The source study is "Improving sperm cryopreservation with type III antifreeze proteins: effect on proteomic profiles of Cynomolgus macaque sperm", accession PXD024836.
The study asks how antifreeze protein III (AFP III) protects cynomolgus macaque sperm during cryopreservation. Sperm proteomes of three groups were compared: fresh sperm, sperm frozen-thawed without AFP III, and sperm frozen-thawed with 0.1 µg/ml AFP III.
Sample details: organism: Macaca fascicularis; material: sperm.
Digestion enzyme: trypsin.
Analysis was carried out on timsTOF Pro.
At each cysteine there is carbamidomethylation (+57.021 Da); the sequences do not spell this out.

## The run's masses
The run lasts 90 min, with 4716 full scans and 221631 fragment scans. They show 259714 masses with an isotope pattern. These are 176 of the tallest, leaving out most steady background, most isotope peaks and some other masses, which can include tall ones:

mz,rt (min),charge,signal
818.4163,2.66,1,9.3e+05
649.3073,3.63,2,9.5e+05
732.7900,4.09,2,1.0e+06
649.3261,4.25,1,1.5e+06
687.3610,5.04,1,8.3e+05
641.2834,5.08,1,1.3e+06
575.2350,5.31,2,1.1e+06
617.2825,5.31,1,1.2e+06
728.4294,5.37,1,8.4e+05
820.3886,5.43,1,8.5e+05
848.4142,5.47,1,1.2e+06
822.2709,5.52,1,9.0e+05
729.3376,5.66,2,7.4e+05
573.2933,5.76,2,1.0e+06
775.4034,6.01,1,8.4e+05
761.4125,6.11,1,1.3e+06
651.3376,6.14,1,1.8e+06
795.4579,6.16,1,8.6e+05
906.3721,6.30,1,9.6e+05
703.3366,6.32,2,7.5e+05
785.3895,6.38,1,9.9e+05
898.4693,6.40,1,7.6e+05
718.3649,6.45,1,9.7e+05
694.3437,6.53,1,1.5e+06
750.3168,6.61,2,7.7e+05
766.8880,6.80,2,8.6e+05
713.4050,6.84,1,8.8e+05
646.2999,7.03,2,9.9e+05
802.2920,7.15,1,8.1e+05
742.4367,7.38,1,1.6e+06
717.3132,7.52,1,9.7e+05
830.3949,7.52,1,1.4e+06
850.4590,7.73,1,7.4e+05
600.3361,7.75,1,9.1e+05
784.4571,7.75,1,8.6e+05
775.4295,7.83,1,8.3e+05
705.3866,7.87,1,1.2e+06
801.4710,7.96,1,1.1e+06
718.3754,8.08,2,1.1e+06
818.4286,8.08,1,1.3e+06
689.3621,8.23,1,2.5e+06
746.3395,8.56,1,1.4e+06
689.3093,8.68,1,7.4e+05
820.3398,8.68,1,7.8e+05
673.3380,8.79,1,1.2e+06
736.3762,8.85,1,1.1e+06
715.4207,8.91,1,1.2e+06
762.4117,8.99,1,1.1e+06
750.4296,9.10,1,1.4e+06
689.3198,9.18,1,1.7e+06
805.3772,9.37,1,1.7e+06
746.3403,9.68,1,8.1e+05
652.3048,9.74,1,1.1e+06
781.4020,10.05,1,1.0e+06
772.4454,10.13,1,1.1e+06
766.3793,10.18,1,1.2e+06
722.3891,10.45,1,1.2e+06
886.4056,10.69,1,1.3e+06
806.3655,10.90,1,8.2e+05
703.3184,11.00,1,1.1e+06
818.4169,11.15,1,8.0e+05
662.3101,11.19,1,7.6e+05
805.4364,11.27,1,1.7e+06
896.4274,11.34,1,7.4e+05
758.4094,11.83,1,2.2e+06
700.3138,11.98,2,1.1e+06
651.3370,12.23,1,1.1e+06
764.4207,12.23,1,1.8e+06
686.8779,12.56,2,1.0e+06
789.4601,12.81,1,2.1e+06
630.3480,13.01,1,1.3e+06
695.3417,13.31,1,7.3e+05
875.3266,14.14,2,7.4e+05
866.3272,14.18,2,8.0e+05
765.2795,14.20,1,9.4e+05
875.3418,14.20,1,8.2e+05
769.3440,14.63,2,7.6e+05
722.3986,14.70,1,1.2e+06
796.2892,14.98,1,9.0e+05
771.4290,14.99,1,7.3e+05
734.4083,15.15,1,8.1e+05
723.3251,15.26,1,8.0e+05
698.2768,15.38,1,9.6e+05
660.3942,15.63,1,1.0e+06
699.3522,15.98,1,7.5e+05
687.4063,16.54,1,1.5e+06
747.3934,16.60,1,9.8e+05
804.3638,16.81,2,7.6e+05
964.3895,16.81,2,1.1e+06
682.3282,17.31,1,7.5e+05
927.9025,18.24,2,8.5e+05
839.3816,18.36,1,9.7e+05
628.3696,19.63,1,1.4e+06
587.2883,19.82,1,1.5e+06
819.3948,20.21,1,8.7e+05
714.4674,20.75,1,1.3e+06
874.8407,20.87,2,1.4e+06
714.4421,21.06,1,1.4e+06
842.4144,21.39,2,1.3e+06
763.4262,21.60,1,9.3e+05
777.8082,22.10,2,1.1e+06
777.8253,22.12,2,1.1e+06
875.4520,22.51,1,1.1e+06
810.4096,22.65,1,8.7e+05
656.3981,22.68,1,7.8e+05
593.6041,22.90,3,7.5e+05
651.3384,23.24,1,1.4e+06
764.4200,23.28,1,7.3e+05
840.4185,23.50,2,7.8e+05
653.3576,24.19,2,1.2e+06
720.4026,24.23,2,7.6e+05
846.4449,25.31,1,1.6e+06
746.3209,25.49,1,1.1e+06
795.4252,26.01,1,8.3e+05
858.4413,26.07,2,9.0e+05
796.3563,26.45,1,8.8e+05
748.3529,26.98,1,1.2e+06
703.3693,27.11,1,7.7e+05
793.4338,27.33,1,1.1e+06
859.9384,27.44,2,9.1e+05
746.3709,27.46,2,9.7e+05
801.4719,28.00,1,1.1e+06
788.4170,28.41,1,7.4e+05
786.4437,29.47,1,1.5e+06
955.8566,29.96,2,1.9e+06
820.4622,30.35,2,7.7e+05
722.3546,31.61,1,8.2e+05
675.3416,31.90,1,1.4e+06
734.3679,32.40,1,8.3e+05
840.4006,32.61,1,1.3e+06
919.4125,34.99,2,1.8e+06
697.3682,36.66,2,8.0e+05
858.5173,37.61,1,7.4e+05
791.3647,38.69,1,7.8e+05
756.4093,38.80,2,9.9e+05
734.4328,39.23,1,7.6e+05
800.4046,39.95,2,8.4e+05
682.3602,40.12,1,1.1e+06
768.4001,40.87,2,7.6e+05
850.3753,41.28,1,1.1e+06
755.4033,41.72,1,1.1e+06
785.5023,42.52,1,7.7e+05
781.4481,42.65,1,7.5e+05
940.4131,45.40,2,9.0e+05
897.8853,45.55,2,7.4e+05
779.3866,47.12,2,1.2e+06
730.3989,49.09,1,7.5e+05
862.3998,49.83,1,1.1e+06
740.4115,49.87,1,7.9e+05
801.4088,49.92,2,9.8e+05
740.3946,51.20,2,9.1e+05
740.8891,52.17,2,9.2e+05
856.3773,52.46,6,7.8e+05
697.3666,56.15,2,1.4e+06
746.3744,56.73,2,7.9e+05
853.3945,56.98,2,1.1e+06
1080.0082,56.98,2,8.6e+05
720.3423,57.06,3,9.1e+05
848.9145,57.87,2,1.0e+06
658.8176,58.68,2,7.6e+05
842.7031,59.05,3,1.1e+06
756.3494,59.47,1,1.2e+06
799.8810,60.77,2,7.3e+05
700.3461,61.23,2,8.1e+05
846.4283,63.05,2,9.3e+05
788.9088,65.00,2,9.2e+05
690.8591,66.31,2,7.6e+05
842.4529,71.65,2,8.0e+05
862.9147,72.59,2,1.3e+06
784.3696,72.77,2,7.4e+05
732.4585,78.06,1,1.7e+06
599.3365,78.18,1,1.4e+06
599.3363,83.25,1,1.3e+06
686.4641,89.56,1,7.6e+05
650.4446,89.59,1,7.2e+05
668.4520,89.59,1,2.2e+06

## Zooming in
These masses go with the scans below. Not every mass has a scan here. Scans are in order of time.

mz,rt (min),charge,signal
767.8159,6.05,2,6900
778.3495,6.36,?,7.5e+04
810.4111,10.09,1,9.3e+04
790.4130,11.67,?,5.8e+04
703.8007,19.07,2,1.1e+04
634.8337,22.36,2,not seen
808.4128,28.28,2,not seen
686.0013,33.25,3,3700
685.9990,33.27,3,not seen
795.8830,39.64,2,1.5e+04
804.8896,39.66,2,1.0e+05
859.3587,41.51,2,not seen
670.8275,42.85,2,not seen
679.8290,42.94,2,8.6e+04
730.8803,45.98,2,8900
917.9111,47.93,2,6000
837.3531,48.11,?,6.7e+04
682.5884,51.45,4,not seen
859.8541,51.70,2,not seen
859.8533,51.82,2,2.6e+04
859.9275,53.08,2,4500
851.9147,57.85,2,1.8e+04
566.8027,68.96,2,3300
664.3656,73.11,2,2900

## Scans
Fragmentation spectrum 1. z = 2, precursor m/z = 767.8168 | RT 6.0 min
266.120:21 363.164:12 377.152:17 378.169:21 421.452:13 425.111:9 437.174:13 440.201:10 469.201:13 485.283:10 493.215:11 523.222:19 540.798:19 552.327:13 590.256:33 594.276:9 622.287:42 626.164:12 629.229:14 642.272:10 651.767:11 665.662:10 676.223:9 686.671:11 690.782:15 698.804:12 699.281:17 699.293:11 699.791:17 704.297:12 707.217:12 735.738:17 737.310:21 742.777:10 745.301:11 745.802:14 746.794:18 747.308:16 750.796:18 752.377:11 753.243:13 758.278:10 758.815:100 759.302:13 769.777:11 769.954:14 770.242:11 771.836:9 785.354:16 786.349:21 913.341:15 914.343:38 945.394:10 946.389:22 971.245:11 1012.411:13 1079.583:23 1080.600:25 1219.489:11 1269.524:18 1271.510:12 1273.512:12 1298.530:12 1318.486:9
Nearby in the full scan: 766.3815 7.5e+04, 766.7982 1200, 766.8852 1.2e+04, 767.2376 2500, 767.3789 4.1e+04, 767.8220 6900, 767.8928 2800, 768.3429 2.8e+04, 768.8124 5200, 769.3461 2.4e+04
Matches:
1. HQEQVYCPDCAK (firm, 99%)
Matched peaks: [(493.22, "y4"), (590.26, "y5"), (913.34, "y7"), (1012.41, "y8"), (1269.52, "y10"), (699.29, "y11 2+"), (266.12, "b2"), (523.22, "b4"), (622.29, "b5"), (785.35, "b6"), (945.39, "b7"), (690.78, "y11-NH3 2+"), (377.15, "b3-H2O"), (758.82, "parent-H2O 2+"), (759.30, "parent-NH3 2+"), (699.79, "y11 2+ isotope")]

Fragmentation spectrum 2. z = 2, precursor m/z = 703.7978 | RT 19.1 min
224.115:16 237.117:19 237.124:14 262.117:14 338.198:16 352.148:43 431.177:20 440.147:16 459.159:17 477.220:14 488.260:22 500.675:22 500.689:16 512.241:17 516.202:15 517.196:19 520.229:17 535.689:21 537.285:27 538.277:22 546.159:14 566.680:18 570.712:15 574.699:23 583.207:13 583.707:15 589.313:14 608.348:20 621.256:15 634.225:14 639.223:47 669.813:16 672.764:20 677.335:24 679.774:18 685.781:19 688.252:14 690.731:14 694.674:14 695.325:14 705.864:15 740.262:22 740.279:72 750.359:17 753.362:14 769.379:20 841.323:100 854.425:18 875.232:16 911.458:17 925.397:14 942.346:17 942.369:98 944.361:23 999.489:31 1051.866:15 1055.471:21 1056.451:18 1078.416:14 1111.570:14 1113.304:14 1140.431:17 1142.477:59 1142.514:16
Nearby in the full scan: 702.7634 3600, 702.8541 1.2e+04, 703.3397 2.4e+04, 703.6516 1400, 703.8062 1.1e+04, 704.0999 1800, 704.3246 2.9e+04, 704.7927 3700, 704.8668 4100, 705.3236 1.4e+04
Matches:
1. TYSLTTTCCSGR (firm, 99%)
Matched peaks: [(639.22, "y5"), (740.28, "y6"), (841.32, "y7"), (942.37, "y8"), (1055.47, "y9"), (1142.48, "y10"), (352.15, "b3"), (750.36, "b7-H2O"), (237.12, "a2")]

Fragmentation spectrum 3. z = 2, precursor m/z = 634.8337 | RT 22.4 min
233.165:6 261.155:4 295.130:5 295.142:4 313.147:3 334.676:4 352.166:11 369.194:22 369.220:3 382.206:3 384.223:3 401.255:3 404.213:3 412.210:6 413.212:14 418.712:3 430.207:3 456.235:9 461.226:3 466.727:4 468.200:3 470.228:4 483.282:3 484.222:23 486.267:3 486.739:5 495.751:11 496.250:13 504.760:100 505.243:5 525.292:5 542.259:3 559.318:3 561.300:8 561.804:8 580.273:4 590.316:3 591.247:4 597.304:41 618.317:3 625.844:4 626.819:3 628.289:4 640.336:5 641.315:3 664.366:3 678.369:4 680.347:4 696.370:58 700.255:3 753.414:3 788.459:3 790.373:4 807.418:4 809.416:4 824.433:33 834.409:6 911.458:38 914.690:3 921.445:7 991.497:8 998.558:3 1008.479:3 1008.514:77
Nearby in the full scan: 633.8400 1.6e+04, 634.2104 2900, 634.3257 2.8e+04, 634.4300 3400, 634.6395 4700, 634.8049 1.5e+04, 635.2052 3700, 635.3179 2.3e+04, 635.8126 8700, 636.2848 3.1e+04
Matches:
1. FLPSQVIDHGR (firm, 99%)
Matched peaks: [(369.19, "y3"), (484.22, "y4"), (597.30, "y5"), (696.37, "y6"), (824.43, "y7"), (911.46, "y8"), (456.24, "y8 2+"), (1008.51, "y9"), (504.76, "y9 2+"), (561.30, "y10 2+"), (261.16, "b2"), (352.17, "y3-NH3"), (580.27, "y5-NH3"), (678.37, "y6-H2O"), (991.50, "y9-NH3"), (495.75, "y9-H2O 2+"), (496.25, "y9-NH3 2+"), (233.17, "a2"), (313.15, "PSQ internal"), (561.80, "y10 2+ isotope")]

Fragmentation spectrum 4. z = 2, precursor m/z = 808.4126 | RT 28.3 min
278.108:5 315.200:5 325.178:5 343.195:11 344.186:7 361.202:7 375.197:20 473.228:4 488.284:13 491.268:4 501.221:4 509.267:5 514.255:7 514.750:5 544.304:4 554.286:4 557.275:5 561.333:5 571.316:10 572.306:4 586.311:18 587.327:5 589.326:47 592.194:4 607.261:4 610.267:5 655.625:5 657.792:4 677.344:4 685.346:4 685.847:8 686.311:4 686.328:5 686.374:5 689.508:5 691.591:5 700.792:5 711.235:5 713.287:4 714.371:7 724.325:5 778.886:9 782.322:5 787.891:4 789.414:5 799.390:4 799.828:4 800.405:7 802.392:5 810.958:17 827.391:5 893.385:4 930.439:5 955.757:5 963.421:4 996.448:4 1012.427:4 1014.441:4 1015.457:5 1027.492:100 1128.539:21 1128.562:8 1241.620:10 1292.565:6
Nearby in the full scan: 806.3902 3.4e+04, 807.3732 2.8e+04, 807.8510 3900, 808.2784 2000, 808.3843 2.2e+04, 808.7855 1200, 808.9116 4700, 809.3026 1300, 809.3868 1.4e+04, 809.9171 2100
Matches:
1. FVQLTPESQPQDVK (firm, 99%)
Matched peaks: [(361.20, "y3"), (586.31, "y5"), (714.37, "y6"), (930.44, "y8"), (1027.49, "y9"), (514.26, "y9 2+"), (1128.54, "y10"), (1241.62, "y11"), (685.35, "y12 2+"), (375.20, "b3"), (488.28, "b4"), (589.33, "b5"), (686.37, "b6"), (343.20, "y3-H2O"), (571.32, "b5-H2O"), (572.31, "b5-NH3"), (561.33, "a5"), (799.39, "parent-H2O 2+")]

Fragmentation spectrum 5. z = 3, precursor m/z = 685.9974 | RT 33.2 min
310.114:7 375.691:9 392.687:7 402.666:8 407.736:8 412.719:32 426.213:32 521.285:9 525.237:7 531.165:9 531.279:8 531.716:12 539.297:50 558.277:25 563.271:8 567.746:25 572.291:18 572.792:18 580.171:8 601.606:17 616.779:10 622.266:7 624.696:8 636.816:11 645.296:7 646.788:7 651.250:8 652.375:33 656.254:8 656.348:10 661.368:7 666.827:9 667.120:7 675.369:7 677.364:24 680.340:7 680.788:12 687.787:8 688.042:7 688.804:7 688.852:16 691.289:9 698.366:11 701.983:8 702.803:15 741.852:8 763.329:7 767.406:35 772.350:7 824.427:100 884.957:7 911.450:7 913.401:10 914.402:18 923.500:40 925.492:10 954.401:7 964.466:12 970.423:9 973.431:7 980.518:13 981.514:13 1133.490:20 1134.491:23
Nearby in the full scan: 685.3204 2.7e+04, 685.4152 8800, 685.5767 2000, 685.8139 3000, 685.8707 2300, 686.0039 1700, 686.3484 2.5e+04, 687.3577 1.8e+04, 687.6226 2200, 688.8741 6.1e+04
Matches:
1. GACLRPEEYGVGDLIHNR (firm, 99%)
Matched peaks: [(426.21, "y3"), (539.30, "y4"), (652.38, "y5"), (767.41, "y6"), (824.43, "y7"), (412.72, "y7 2+"), (923.50, "y8"), (980.52, "y9"), (572.29, "y10 2+"), (636.82, "y11 2+"), (964.47, "y16 2+"), (558.28, "b5"), (392.69, "b7 2+"), (913.40, "b8"), (1133.49, "b10"), (616.78, "b11 2+"), (645.30, "b12 2+"), (702.80, "b13 2+"), (521.29, "y4-H2O"), (375.69, "y6-NH3 2+"), (572.79, "y10 2+ isotope"), (981.51, "y9 isotope"), (1134.49, "b10 isotope")]

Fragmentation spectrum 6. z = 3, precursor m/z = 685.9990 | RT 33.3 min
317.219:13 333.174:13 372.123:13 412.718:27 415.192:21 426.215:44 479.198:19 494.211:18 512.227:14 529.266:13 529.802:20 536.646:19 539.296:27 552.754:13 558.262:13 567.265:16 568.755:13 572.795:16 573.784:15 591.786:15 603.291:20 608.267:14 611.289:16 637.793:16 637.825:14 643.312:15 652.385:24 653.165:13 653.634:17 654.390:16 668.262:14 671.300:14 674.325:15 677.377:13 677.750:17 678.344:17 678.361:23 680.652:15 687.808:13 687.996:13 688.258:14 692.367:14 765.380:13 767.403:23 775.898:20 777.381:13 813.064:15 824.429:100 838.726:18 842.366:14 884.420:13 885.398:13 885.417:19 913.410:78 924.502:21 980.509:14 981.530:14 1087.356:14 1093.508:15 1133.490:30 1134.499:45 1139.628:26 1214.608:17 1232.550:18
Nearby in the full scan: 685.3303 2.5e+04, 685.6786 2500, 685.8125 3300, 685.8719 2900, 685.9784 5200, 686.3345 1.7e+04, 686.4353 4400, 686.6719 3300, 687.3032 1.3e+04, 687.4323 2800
The same precursor as scan 5 and at about the same time. Shared peaks include that scan's b10, y3, y4, y5, y6, y7, y7 2+ and y9.
Matches:
1. GACLRPEEYGVGDLIHNR (firm, 99%)
Matched peaks: [(426.22, "y3"), (539.30, "y4"), (652.39, "y5"), (767.40, "y6"), (824.43, "y7"), (412.72, "y7 2+"), (980.51, "y9"), (643.31, "y16 3+"), (913.41, "b8"), (1133.49, "b10"), (1232.55, "b11"), (884.42, "b16 2+"), (608.27, "b11-NH3 2+"), (885.42, "a8")]

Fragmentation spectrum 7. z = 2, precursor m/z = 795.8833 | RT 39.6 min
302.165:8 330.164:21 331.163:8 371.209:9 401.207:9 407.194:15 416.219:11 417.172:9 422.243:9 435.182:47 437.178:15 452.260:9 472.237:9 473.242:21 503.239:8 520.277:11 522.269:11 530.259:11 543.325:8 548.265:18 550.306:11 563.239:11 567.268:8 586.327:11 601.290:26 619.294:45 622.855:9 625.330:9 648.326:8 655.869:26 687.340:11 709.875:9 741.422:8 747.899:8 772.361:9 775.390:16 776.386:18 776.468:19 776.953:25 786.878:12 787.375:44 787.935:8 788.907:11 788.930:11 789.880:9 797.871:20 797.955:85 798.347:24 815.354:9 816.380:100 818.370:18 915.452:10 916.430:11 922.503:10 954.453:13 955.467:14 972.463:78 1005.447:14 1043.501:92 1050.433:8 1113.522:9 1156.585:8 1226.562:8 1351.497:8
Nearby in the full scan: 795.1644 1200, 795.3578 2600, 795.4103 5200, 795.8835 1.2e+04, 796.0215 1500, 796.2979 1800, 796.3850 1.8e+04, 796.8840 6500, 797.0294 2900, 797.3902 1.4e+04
Matches:
1. FASEIAGVDDLGTT[Dehydrated]GR (tentative, 45%)
2. FASEIAGVDDLGT[Dehydrated]TGR (tentative, 40%)
Localization is not certain.
Matched peaks, assuming the first: [(416.22, "y4"), (473.24, "y5"), (586.33, "y6"), (816.38, "y8"), (915.45, "y9"), (972.46, "y10"), (1043.50, "y11"), (1156.59, "y12"), (435.18, "b4"), (548.27, "b5"), (619.29, "b6"), (775.39, "b8"), (1005.45, "b10"), (954.45, "y10-H2O"), (417.17, "b4-H2O"), (530.26, "b5-H2O"), (601.29, "b6-H2O"), (786.88, "parent-H2O 2+"), (787.38, "parent-NH3 2+"), (330.16, "SEI internal")]

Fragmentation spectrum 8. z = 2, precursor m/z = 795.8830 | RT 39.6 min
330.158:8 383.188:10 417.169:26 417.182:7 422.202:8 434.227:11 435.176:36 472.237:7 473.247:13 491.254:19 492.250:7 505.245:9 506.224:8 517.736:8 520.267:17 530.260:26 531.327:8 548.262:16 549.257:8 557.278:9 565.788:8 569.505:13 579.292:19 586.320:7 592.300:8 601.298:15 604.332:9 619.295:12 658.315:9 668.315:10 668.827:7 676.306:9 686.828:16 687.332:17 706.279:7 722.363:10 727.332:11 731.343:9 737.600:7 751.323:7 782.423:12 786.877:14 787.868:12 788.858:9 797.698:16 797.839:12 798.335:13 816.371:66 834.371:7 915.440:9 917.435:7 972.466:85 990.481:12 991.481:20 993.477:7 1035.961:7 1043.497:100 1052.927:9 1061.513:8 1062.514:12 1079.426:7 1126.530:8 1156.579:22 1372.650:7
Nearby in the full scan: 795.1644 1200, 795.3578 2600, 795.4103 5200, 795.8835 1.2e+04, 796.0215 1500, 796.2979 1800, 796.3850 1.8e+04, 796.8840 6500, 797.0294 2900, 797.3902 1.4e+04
Matches: no reliable match

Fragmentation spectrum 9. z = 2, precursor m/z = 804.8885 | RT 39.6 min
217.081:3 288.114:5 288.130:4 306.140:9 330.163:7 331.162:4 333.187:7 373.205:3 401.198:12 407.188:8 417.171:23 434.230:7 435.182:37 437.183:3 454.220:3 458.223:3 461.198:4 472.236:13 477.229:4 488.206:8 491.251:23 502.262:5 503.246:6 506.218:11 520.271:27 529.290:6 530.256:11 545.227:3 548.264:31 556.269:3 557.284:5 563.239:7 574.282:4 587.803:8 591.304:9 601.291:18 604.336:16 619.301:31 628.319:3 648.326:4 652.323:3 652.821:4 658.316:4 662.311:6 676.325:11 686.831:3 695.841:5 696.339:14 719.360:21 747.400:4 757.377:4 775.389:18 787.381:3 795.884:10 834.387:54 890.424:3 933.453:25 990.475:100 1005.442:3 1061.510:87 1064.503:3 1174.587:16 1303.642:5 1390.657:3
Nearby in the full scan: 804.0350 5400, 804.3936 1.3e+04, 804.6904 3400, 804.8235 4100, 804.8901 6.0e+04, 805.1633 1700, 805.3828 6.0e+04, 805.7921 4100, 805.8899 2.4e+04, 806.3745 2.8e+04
Matches:
1. FASEIAGVDDLGTTGR (firm, 99%)
Matched peaks: [(333.19, "y3"), (434.23, "y4"), (491.25, "y5"), (604.34, "y6"), (719.36, "y7"), (834.39, "y8"), (933.45, "y9"), (990.48, "y10"), (1061.51, "y11"), (1174.59, "y12"), (587.80, "y12 2+"), (1303.64, "y13"), (652.32, "y13 2+"), (1390.66, "y14"), (695.84, "y14 2+"), (306.14, "b3"), (435.18, "b4"), (548.26, "b5"), (619.30, "b6"), (676.33, "b7"), (775.39, "b8"), (890.42, "b9"), (1005.44, "b10"), (458.22, "y9-H2O 2+"), (686.83, "y14-H2O 2+"), (288.13, "b3-H2O"), (417.17, "b4-H2O"), (530.26, "b5-H2O"), (601.29, "b6-H2O"), (658.32, "b7-H2O"), (757.38, "b8-H2O"), (407.19, "a4"), (520.27, "a5"), (591.30, "a6"), (648.33, "a7"), (747.40, "a8"), (795.88, "parent-H2O 2+"), (217.08, "SE internal"), (288.11, "ASE internal"), (330.16, "SEI internal"), (373.21, "LGTT internal"), (401.20, "ASEI internal"), (652.82, "y13 2+ isotope")]

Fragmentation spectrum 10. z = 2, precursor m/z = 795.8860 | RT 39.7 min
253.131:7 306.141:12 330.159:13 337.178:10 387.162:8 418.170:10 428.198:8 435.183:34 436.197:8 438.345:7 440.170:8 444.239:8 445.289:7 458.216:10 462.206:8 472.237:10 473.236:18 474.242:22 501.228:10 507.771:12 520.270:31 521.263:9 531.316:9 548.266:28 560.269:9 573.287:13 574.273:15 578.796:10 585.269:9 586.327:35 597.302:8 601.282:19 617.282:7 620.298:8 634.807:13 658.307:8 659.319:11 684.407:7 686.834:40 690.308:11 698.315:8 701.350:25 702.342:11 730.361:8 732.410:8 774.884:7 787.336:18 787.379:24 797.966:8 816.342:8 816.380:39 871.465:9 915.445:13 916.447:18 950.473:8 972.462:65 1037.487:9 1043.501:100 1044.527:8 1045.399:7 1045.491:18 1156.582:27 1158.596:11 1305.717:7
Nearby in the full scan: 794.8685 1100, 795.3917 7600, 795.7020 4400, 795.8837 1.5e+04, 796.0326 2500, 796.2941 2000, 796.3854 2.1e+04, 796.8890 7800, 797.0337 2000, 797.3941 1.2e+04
Matches:
1. FASEIAGVDDLGTT[Dehydrated]GR (tentative, 45%)
2. FASEIAGVDDLGT[Dehydrated]TGR (tentative, 40%)
Localization is not certain.
Matched peaks, assuming the first: [(473.24, "y5"), (586.33, "y6"), (701.35, "y7"), (816.38, "y8"), (915.45, "y9"), (972.46, "y10"), (1043.50, "y11"), (1156.58, "y12"), (578.80, "y12 2+"), (686.83, "y14 2+"), (306.14, "b3"), (435.18, "b4"), (548.27, "b5"), (634.81, "y13-NH3 2+"), (658.31, "b7-H2O"), (520.27, "a5"), (787.38, "parent-NH3 2+")]

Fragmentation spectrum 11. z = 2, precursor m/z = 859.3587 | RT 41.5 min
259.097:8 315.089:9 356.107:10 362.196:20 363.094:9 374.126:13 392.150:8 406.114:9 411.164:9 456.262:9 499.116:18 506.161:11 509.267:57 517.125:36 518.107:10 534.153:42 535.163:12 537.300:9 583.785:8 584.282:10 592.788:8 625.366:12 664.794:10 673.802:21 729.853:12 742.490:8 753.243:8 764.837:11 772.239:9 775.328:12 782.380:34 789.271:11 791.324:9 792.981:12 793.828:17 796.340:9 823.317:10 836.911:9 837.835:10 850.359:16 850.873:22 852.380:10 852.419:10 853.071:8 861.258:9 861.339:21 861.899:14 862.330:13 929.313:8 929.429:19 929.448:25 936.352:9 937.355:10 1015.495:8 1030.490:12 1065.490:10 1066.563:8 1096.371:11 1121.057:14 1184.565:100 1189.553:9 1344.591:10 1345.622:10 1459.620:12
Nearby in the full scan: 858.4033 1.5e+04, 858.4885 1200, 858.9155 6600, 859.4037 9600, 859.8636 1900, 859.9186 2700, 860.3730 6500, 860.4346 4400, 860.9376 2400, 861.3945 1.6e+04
Matches:
1. NGSDCPGTFCLFQSK (firm, 99%)
Matched peaks: [(362.20, "y3"), (509.27, "y4"), (782.38, "y6"), (929.45, "y7"), (1030.49, "y8"), (1184.57, "y10"), (592.79, "y10 2+"), (1344.59, "y11"), (1459.62, "y12"), (259.10, "b3"), (374.13, "b4"), (534.15, "b5"), (789.27, "b8"), (936.35, "b9"), (1096.37, "b10"), (583.79, "y10-H2O 2+"), (793.83, "y14-NH3 2+"), (517.13, "b5-NH3"), (772.24, "b8-NH3"), (506.16, "a5"), (850.36, "parent-H2O 2+"), (363.09, "SDC internal"), (584.28, "y10-H2O 2+ isotope"), (937.36, "b9 isotope")]

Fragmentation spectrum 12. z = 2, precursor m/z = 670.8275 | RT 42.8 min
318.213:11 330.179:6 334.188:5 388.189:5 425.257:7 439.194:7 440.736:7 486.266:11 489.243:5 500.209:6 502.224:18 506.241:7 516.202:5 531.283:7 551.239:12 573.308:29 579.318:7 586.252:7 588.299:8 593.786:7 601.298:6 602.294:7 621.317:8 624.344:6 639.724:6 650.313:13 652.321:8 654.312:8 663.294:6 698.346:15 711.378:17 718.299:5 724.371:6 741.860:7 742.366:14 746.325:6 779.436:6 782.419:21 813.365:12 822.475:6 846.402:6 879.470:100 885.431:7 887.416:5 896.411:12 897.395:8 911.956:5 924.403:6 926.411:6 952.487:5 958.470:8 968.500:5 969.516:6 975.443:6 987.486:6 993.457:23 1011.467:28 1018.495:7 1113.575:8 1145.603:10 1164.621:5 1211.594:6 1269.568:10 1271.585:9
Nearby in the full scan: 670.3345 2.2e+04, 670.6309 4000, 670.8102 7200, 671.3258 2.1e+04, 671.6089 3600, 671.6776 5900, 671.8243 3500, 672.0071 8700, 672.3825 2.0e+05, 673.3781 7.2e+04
Matches:
1. VTFPT[Dehydrated]YVMGDTK (speculative, 25%)
2. VT[Dehydrated]FPTYVMGDTK (speculative, 15%)
Localization is not certain.
Matched peaks, assuming the first: [(551.24, "y5"), (650.31, "y6"), (813.37, "y7"), (896.41, "y8"), (993.46, "y9"), (975.44, "y9-H2O"), (330.18, "b3-H2O")]

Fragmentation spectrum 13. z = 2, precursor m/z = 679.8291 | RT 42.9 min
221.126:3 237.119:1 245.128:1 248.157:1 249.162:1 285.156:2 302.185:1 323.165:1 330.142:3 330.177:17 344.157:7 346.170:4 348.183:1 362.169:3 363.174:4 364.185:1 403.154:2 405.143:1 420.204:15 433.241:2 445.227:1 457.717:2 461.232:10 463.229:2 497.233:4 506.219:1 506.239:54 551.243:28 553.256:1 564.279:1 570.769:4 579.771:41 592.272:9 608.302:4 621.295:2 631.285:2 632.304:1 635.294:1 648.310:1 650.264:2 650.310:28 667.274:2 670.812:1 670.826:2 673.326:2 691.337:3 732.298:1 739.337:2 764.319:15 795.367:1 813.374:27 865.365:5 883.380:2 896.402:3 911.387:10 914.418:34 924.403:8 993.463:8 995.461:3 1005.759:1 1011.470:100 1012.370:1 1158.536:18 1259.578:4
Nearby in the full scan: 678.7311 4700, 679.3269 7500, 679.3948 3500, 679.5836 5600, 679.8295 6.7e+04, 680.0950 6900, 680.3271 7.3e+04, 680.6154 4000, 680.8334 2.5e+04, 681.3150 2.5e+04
Matches:
1. VTFPTYVMGDTK (firm, 99%)
Matched peaks: [(248.16, "y2"), (420.20, "y4"), (551.24, "y5"), (650.31, "y6"), (813.37, "y7"), (914.42, "y8"), (457.72, "y8 2+"), (1011.47, "y9"), (506.24, "y9 2+"), (1158.54, "y10"), (579.77, "y10 2+"), (1259.58, "y11"), (348.18, "b3"), (632.30, "y6-H2O"), (795.37, "y7-H2O"), (896.40, "y8-H2O"), (993.46, "y9-H2O"), (497.23, "y9-H2O 2+"), (570.77, "y10-H2O 2+"), (621.30, "y11-H2O 2+"), (330.18, "b3-H2O"), (691.34, "b6-H2O"), (670.83, "parent-H2O 2+"), (245.13, "FP internal"), (344.16, "PTY-H2O internal"), (346.17, "TFP internal"), (362.17, "PTY internal"), (364.19, "TYV internal"), (461.23, "PTYV internal"), (592.27, "PTYVM internal")]

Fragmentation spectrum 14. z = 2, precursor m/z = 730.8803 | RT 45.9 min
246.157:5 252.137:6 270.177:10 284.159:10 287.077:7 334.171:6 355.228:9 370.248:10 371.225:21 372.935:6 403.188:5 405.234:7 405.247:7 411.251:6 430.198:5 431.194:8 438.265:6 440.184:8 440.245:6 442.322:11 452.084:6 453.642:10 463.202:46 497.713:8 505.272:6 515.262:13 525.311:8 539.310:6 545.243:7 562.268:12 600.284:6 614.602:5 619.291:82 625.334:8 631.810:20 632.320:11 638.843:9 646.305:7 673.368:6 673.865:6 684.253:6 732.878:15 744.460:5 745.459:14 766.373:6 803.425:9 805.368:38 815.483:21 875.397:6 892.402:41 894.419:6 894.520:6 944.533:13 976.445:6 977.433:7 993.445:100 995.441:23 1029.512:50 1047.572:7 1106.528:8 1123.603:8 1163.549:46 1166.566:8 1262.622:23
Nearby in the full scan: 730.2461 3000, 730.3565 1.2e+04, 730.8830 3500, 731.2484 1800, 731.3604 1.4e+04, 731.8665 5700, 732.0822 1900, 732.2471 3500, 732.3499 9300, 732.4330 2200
Matches:
1. VVVGITSWGVGCAR (firm, 99%)
Matched peaks: [(463.20, "y4"), (562.27, "y5"), (619.29, "y6"), (805.37, "y7"), (403.19, "y7 2+"), (892.40, "y8"), (993.45, "y9"), (1106.53, "y10"), (1163.55, "y11"), (1262.62, "y12"), (631.81, "y12 2+"), (355.23, "b4"), (545.24, "y5-NH3"), (270.18, "VGI internal"), (371.23, "VGIT internal")]

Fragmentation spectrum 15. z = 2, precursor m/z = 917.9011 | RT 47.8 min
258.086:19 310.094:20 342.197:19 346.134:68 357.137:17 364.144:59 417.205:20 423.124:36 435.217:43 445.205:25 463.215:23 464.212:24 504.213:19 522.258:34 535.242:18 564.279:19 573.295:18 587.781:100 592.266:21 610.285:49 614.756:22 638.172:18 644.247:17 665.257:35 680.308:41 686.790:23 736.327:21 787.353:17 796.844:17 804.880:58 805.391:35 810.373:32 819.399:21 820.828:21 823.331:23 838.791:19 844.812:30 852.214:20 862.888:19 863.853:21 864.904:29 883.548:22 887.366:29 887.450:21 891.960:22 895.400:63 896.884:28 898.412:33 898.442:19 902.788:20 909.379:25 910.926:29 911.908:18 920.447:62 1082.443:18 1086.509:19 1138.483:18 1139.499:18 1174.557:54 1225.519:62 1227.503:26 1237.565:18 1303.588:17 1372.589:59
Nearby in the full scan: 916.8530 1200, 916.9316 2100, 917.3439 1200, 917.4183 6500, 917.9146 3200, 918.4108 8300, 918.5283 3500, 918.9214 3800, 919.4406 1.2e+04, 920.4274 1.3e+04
Matches:
1. ESFVFSGCDGNLNNFK (good, 85%)
Matched peaks: [(522.26, "y4"), (1138.48, "y10"), (1225.52, "y11"), (1372.59, "y12"), (686.79, "y12 2+"), (736.33, "y13 2+"), (364.14, "b3"), (463.22, "b4"), (610.29, "b5"), (346.13, "b3-H2O"), (445.21, "b4-H2O"), (592.27, "b5-H2O"), (435.22, "a4"), (909.38, "parent-NH3 2+")]

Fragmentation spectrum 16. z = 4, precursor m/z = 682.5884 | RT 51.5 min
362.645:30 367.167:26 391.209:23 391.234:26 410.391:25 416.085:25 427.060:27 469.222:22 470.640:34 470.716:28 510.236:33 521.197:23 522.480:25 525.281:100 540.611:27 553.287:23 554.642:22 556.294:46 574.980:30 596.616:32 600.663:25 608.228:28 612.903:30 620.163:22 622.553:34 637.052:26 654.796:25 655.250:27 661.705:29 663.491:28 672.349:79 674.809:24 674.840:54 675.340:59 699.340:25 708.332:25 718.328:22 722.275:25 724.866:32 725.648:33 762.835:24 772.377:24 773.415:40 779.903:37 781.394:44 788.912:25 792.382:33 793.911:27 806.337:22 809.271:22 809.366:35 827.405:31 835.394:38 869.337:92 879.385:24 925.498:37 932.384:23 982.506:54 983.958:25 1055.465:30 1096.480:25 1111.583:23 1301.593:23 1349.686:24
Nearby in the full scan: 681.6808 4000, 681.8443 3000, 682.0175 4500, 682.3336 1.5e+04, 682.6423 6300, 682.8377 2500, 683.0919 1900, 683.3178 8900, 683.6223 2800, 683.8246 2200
Matches:
1. ALPM[Oxidation]FESNFVQVTHQGGPVFVNHR (tentative, 60%)
Matched peaks: [(525.28, "y4"), (672.35, "y5"), (925.50, "y8"), (982.51, "y9"), (674.84, "y12 2+"), (809.37, "b14 2+"), (675.34, "y12 2+ isotope")]

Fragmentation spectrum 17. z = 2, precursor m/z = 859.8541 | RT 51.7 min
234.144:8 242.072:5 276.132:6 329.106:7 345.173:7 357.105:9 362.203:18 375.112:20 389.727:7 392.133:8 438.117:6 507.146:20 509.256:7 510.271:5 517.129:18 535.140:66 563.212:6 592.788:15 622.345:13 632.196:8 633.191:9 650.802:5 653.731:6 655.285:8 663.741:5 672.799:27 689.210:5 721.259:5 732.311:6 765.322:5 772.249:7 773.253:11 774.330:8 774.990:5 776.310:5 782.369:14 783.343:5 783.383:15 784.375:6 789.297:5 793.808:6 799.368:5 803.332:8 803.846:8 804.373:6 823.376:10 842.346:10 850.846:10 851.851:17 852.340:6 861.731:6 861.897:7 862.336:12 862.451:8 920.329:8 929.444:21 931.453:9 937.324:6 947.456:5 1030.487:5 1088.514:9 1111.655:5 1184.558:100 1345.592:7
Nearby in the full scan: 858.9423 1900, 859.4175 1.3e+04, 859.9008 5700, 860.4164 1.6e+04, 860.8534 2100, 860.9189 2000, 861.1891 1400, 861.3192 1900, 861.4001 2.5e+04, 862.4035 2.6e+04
Relative to scan 11, the neutral mass is about 0.99 Da heavier. The peaks in common include that scan's y3, y4, y6, y7, y8, y10 and y10 2+. Moved by the same mass: that scan's b4 to 375.11, b5 to 535.14, b9 to 937.32.
Matches:
1. N[Deamidated]GSDCPGTFCLFQSK (firm, 98%)
Matched peaks: [(234.14, "y2"), (362.20, "y3"), (509.26, "y4"), (622.35, "y5"), (782.37, "y6"), (929.44, "y7"), (1030.49, "y8"), (1184.56, "y10"), (592.79, "y10 2+"), (672.80, "y11 2+"), (375.11, "b4"), (535.14, "b5"), (632.20, "b6"), (689.21, "b7"), (937.32, "b9"), (345.17, "y3-NH3"), (765.32, "y13-NH3 2+"), (242.07, "b3-H2O"), (357.11, "b4-H2O"), (517.13, "b5-H2O"), (772.25, "b8-H2O"), (773.25, "b8-NH3"), (507.15, "a5"), (850.85, "parent-H2O 2+"), (276.13, "FQ internal")]

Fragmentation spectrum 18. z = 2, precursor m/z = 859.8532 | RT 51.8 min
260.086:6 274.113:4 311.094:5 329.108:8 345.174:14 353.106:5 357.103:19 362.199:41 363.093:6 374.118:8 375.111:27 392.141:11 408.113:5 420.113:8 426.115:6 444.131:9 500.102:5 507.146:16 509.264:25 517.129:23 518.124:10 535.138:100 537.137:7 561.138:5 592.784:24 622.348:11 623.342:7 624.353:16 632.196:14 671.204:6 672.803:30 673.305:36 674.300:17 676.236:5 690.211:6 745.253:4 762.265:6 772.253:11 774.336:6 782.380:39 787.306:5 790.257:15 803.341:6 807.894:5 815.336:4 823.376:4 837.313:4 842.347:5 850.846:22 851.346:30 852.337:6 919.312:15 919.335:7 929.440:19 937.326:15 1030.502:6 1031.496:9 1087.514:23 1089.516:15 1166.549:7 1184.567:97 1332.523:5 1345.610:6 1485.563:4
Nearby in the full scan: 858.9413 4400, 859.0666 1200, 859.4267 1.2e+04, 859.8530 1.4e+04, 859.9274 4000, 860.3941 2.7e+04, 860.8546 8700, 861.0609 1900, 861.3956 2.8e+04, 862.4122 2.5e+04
The same precursor as scan 17 and at about the same time. The peaks in common include that scan's y4, y5, y6, y7, y8, y10, y10 2+ and y11 2+.
Matches:
1. N[Deamidated]GSDCPGTFCLFQSK (firm, 99%)
Matched peaks: [(362.20, "y3"), (509.26, "y4"), (622.35, "y5"), (782.38, "y6"), (929.44, "y7"), (1030.50, "y8"), (1087.51, "y9"), (1184.57, "y10"), (592.78, "y10 2+"), (672.80, "y11 2+"), (260.09, "b3"), (375.11, "b4"), (535.14, "b5"), (632.20, "b6"), (790.26, "b8"), (937.33, "b9"), (1485.56, "b13"), (345.17, "y3-NH3"), (1166.55, "y10-H2O"), (357.10, "b4-H2O"), (517.13, "b5-H2O"), (671.20, "b7-H2O"), (772.25, "b8-H2O"), (919.31, "b9-H2O"), (507.15, "a5"), (762.27, "a8"), (850.85, "parent-H2O 2+"), (851.35, "parent-NH3 2+"), (363.09, "SDC internal"), (420.11, "GSDC internal"), (673.31, "y11 2+ isotope")]

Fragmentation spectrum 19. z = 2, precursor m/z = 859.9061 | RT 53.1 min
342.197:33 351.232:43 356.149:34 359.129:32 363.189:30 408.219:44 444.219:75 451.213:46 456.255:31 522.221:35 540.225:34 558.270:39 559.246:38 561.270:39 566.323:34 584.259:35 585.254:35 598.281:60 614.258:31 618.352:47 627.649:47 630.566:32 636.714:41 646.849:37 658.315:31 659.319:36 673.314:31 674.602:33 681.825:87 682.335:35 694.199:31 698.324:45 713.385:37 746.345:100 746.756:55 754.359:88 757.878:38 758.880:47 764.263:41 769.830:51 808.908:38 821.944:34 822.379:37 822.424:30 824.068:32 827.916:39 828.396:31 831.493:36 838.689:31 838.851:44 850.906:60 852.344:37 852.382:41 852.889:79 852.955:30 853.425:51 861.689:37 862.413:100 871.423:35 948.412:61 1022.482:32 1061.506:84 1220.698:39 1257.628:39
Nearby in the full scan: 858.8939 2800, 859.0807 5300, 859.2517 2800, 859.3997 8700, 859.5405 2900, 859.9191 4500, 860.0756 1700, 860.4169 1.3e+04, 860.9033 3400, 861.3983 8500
Matches:
1. M[Oxidation]GPGLSVLSYTYVCR (good, 90%)
Matched peaks: [(698.32, "y5"), (948.41, "y7"), (1061.51, "y8"), (757.88, "y13 2+"), (359.13, "b4"), (559.25, "b6"), (658.32, "b7"), (408.22, "b5-CH4SO"), (850.91, "parent-H2O 2+")]

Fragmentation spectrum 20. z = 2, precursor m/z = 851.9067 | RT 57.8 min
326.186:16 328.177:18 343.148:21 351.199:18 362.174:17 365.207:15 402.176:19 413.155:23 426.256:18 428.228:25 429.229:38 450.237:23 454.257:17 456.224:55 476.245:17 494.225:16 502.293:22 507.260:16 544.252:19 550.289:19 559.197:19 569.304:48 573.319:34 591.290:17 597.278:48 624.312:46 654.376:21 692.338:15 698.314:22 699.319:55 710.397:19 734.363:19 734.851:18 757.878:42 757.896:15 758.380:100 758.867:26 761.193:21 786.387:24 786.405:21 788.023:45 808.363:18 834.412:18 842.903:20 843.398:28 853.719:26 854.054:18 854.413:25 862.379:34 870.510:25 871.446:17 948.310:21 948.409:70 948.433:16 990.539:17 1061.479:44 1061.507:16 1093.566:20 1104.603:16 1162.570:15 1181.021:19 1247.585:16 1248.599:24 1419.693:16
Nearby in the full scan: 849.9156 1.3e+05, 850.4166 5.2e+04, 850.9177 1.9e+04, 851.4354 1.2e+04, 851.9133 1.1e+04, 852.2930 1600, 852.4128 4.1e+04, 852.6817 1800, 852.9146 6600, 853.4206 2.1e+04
Relative to scan 19, this peptide measures about 16.00 Da lighter. Recurring here: scan 19's y7, y8 and y13 2+.
Matches:
1. MGPGLSVLSYTYVCR (firm, 99%)
Matched peaks: [(597.28, "y4"), (948.43, "y7"), (1061.51, "y8"), (1247.59, "y10"), (624.31, "y10 2+"), (757.90, "y13 2+"), (786.41, "y14 2+"), (343.15, "b4"), (456.22, "b5"), (842.90, "parent-H2O 2+"), (843.40, "parent-NH3 2+"), (1248.60, "y10 isotope")]

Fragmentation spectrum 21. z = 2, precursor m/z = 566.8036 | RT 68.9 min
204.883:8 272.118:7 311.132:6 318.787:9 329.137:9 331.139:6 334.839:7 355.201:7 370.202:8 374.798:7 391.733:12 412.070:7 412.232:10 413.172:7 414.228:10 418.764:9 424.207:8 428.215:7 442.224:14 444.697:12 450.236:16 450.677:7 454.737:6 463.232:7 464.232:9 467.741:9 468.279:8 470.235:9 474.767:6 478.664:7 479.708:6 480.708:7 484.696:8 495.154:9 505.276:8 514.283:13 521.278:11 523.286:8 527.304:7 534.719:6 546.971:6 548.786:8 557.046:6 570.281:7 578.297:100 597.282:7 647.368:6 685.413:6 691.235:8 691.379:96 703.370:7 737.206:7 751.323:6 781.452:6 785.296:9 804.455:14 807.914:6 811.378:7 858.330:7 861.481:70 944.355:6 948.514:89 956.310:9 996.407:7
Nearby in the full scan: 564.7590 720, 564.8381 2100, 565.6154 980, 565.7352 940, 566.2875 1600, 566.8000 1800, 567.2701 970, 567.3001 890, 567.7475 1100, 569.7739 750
Matches:
1. SPSGILGAFQR (firm, 99%)
Matched peaks: [(450.24, "y3"), (521.28, "y4"), (578.30, "y5"), (691.38, "y6"), (804.46, "y7"), (861.48, "y8"), (948.51, "y9"), (523.29, "y10 2+"), (272.12, "b3"), (442.22, "b5"), (514.28, "y10-H2O 2+"), (311.13, "b4-H2O"), (414.23, "a5"), (468.28, "PSGIL internal")]

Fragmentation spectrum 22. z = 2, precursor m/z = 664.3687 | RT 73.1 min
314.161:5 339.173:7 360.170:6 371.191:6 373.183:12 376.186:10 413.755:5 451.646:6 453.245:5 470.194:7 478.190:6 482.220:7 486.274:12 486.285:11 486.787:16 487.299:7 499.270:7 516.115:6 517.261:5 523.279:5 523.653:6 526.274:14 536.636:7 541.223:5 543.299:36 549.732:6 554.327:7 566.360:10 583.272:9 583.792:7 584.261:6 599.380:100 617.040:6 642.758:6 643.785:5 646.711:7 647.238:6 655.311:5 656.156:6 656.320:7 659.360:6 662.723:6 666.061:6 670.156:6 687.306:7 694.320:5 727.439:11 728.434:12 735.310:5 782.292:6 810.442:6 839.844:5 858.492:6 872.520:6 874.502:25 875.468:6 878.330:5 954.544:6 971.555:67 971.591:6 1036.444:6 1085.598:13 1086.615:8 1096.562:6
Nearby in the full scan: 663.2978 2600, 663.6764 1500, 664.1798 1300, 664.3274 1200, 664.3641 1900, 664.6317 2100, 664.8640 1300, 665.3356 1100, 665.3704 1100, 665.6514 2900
Matches:
1. EINPFQPLITR (firm, 99%)
Matched peaks: [(599.38, "y5"), (727.44, "y6"), (874.50, "y7"), (971.56, "y8"), (486.29, "y8 2+"), (1085.60, "y9"), (543.30, "y9 2+"), (954.54, "y8-NH3"), (583.27, "b5-H2O"), (584.26, "b5-NH3"), (373.18, "PFQ internal")]

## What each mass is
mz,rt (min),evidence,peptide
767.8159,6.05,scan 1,HQEQVYCPDCAK
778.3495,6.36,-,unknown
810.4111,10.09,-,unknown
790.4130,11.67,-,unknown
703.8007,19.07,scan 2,TYSLTTTCCSGR
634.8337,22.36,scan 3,FLPSQVIDHGR
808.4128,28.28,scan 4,FVQLTPESQPQDVK
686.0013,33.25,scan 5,GACLRPEEYGVGDLIHNR
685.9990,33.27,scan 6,GACLRPEEYGVGDLIHNR
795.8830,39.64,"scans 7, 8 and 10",FASEIAGVDDLGTT[Dehydrated]GR (site uncertain)
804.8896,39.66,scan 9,FASEIAGVDDLGTTGR
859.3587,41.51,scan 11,NGSDCPGTFCLFQSK
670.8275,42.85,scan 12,VTFPT[Dehydrated]YVMGDTK (only a guess)
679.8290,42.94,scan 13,VTFPTYVMGDTK
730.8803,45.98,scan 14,VVVGITSWGVGCAR
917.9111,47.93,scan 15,ESFVFSGCDGNLNNFK
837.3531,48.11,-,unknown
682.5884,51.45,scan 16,ALPM[Oxidation]FESNFVQVTHQGGPVFVNHR (uncertain)
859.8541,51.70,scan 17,N[Deamidated]GSDCPGTFCLFQSK
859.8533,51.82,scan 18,N[Deamidated]GSDCPGTFCLFQSK
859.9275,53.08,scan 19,M[Oxidation]GPGLSVLSYTYVCR
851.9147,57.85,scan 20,MGPGLSVLSYTYVCR
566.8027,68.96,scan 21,SPSGILGAFQR
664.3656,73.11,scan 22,EINPFQPLITR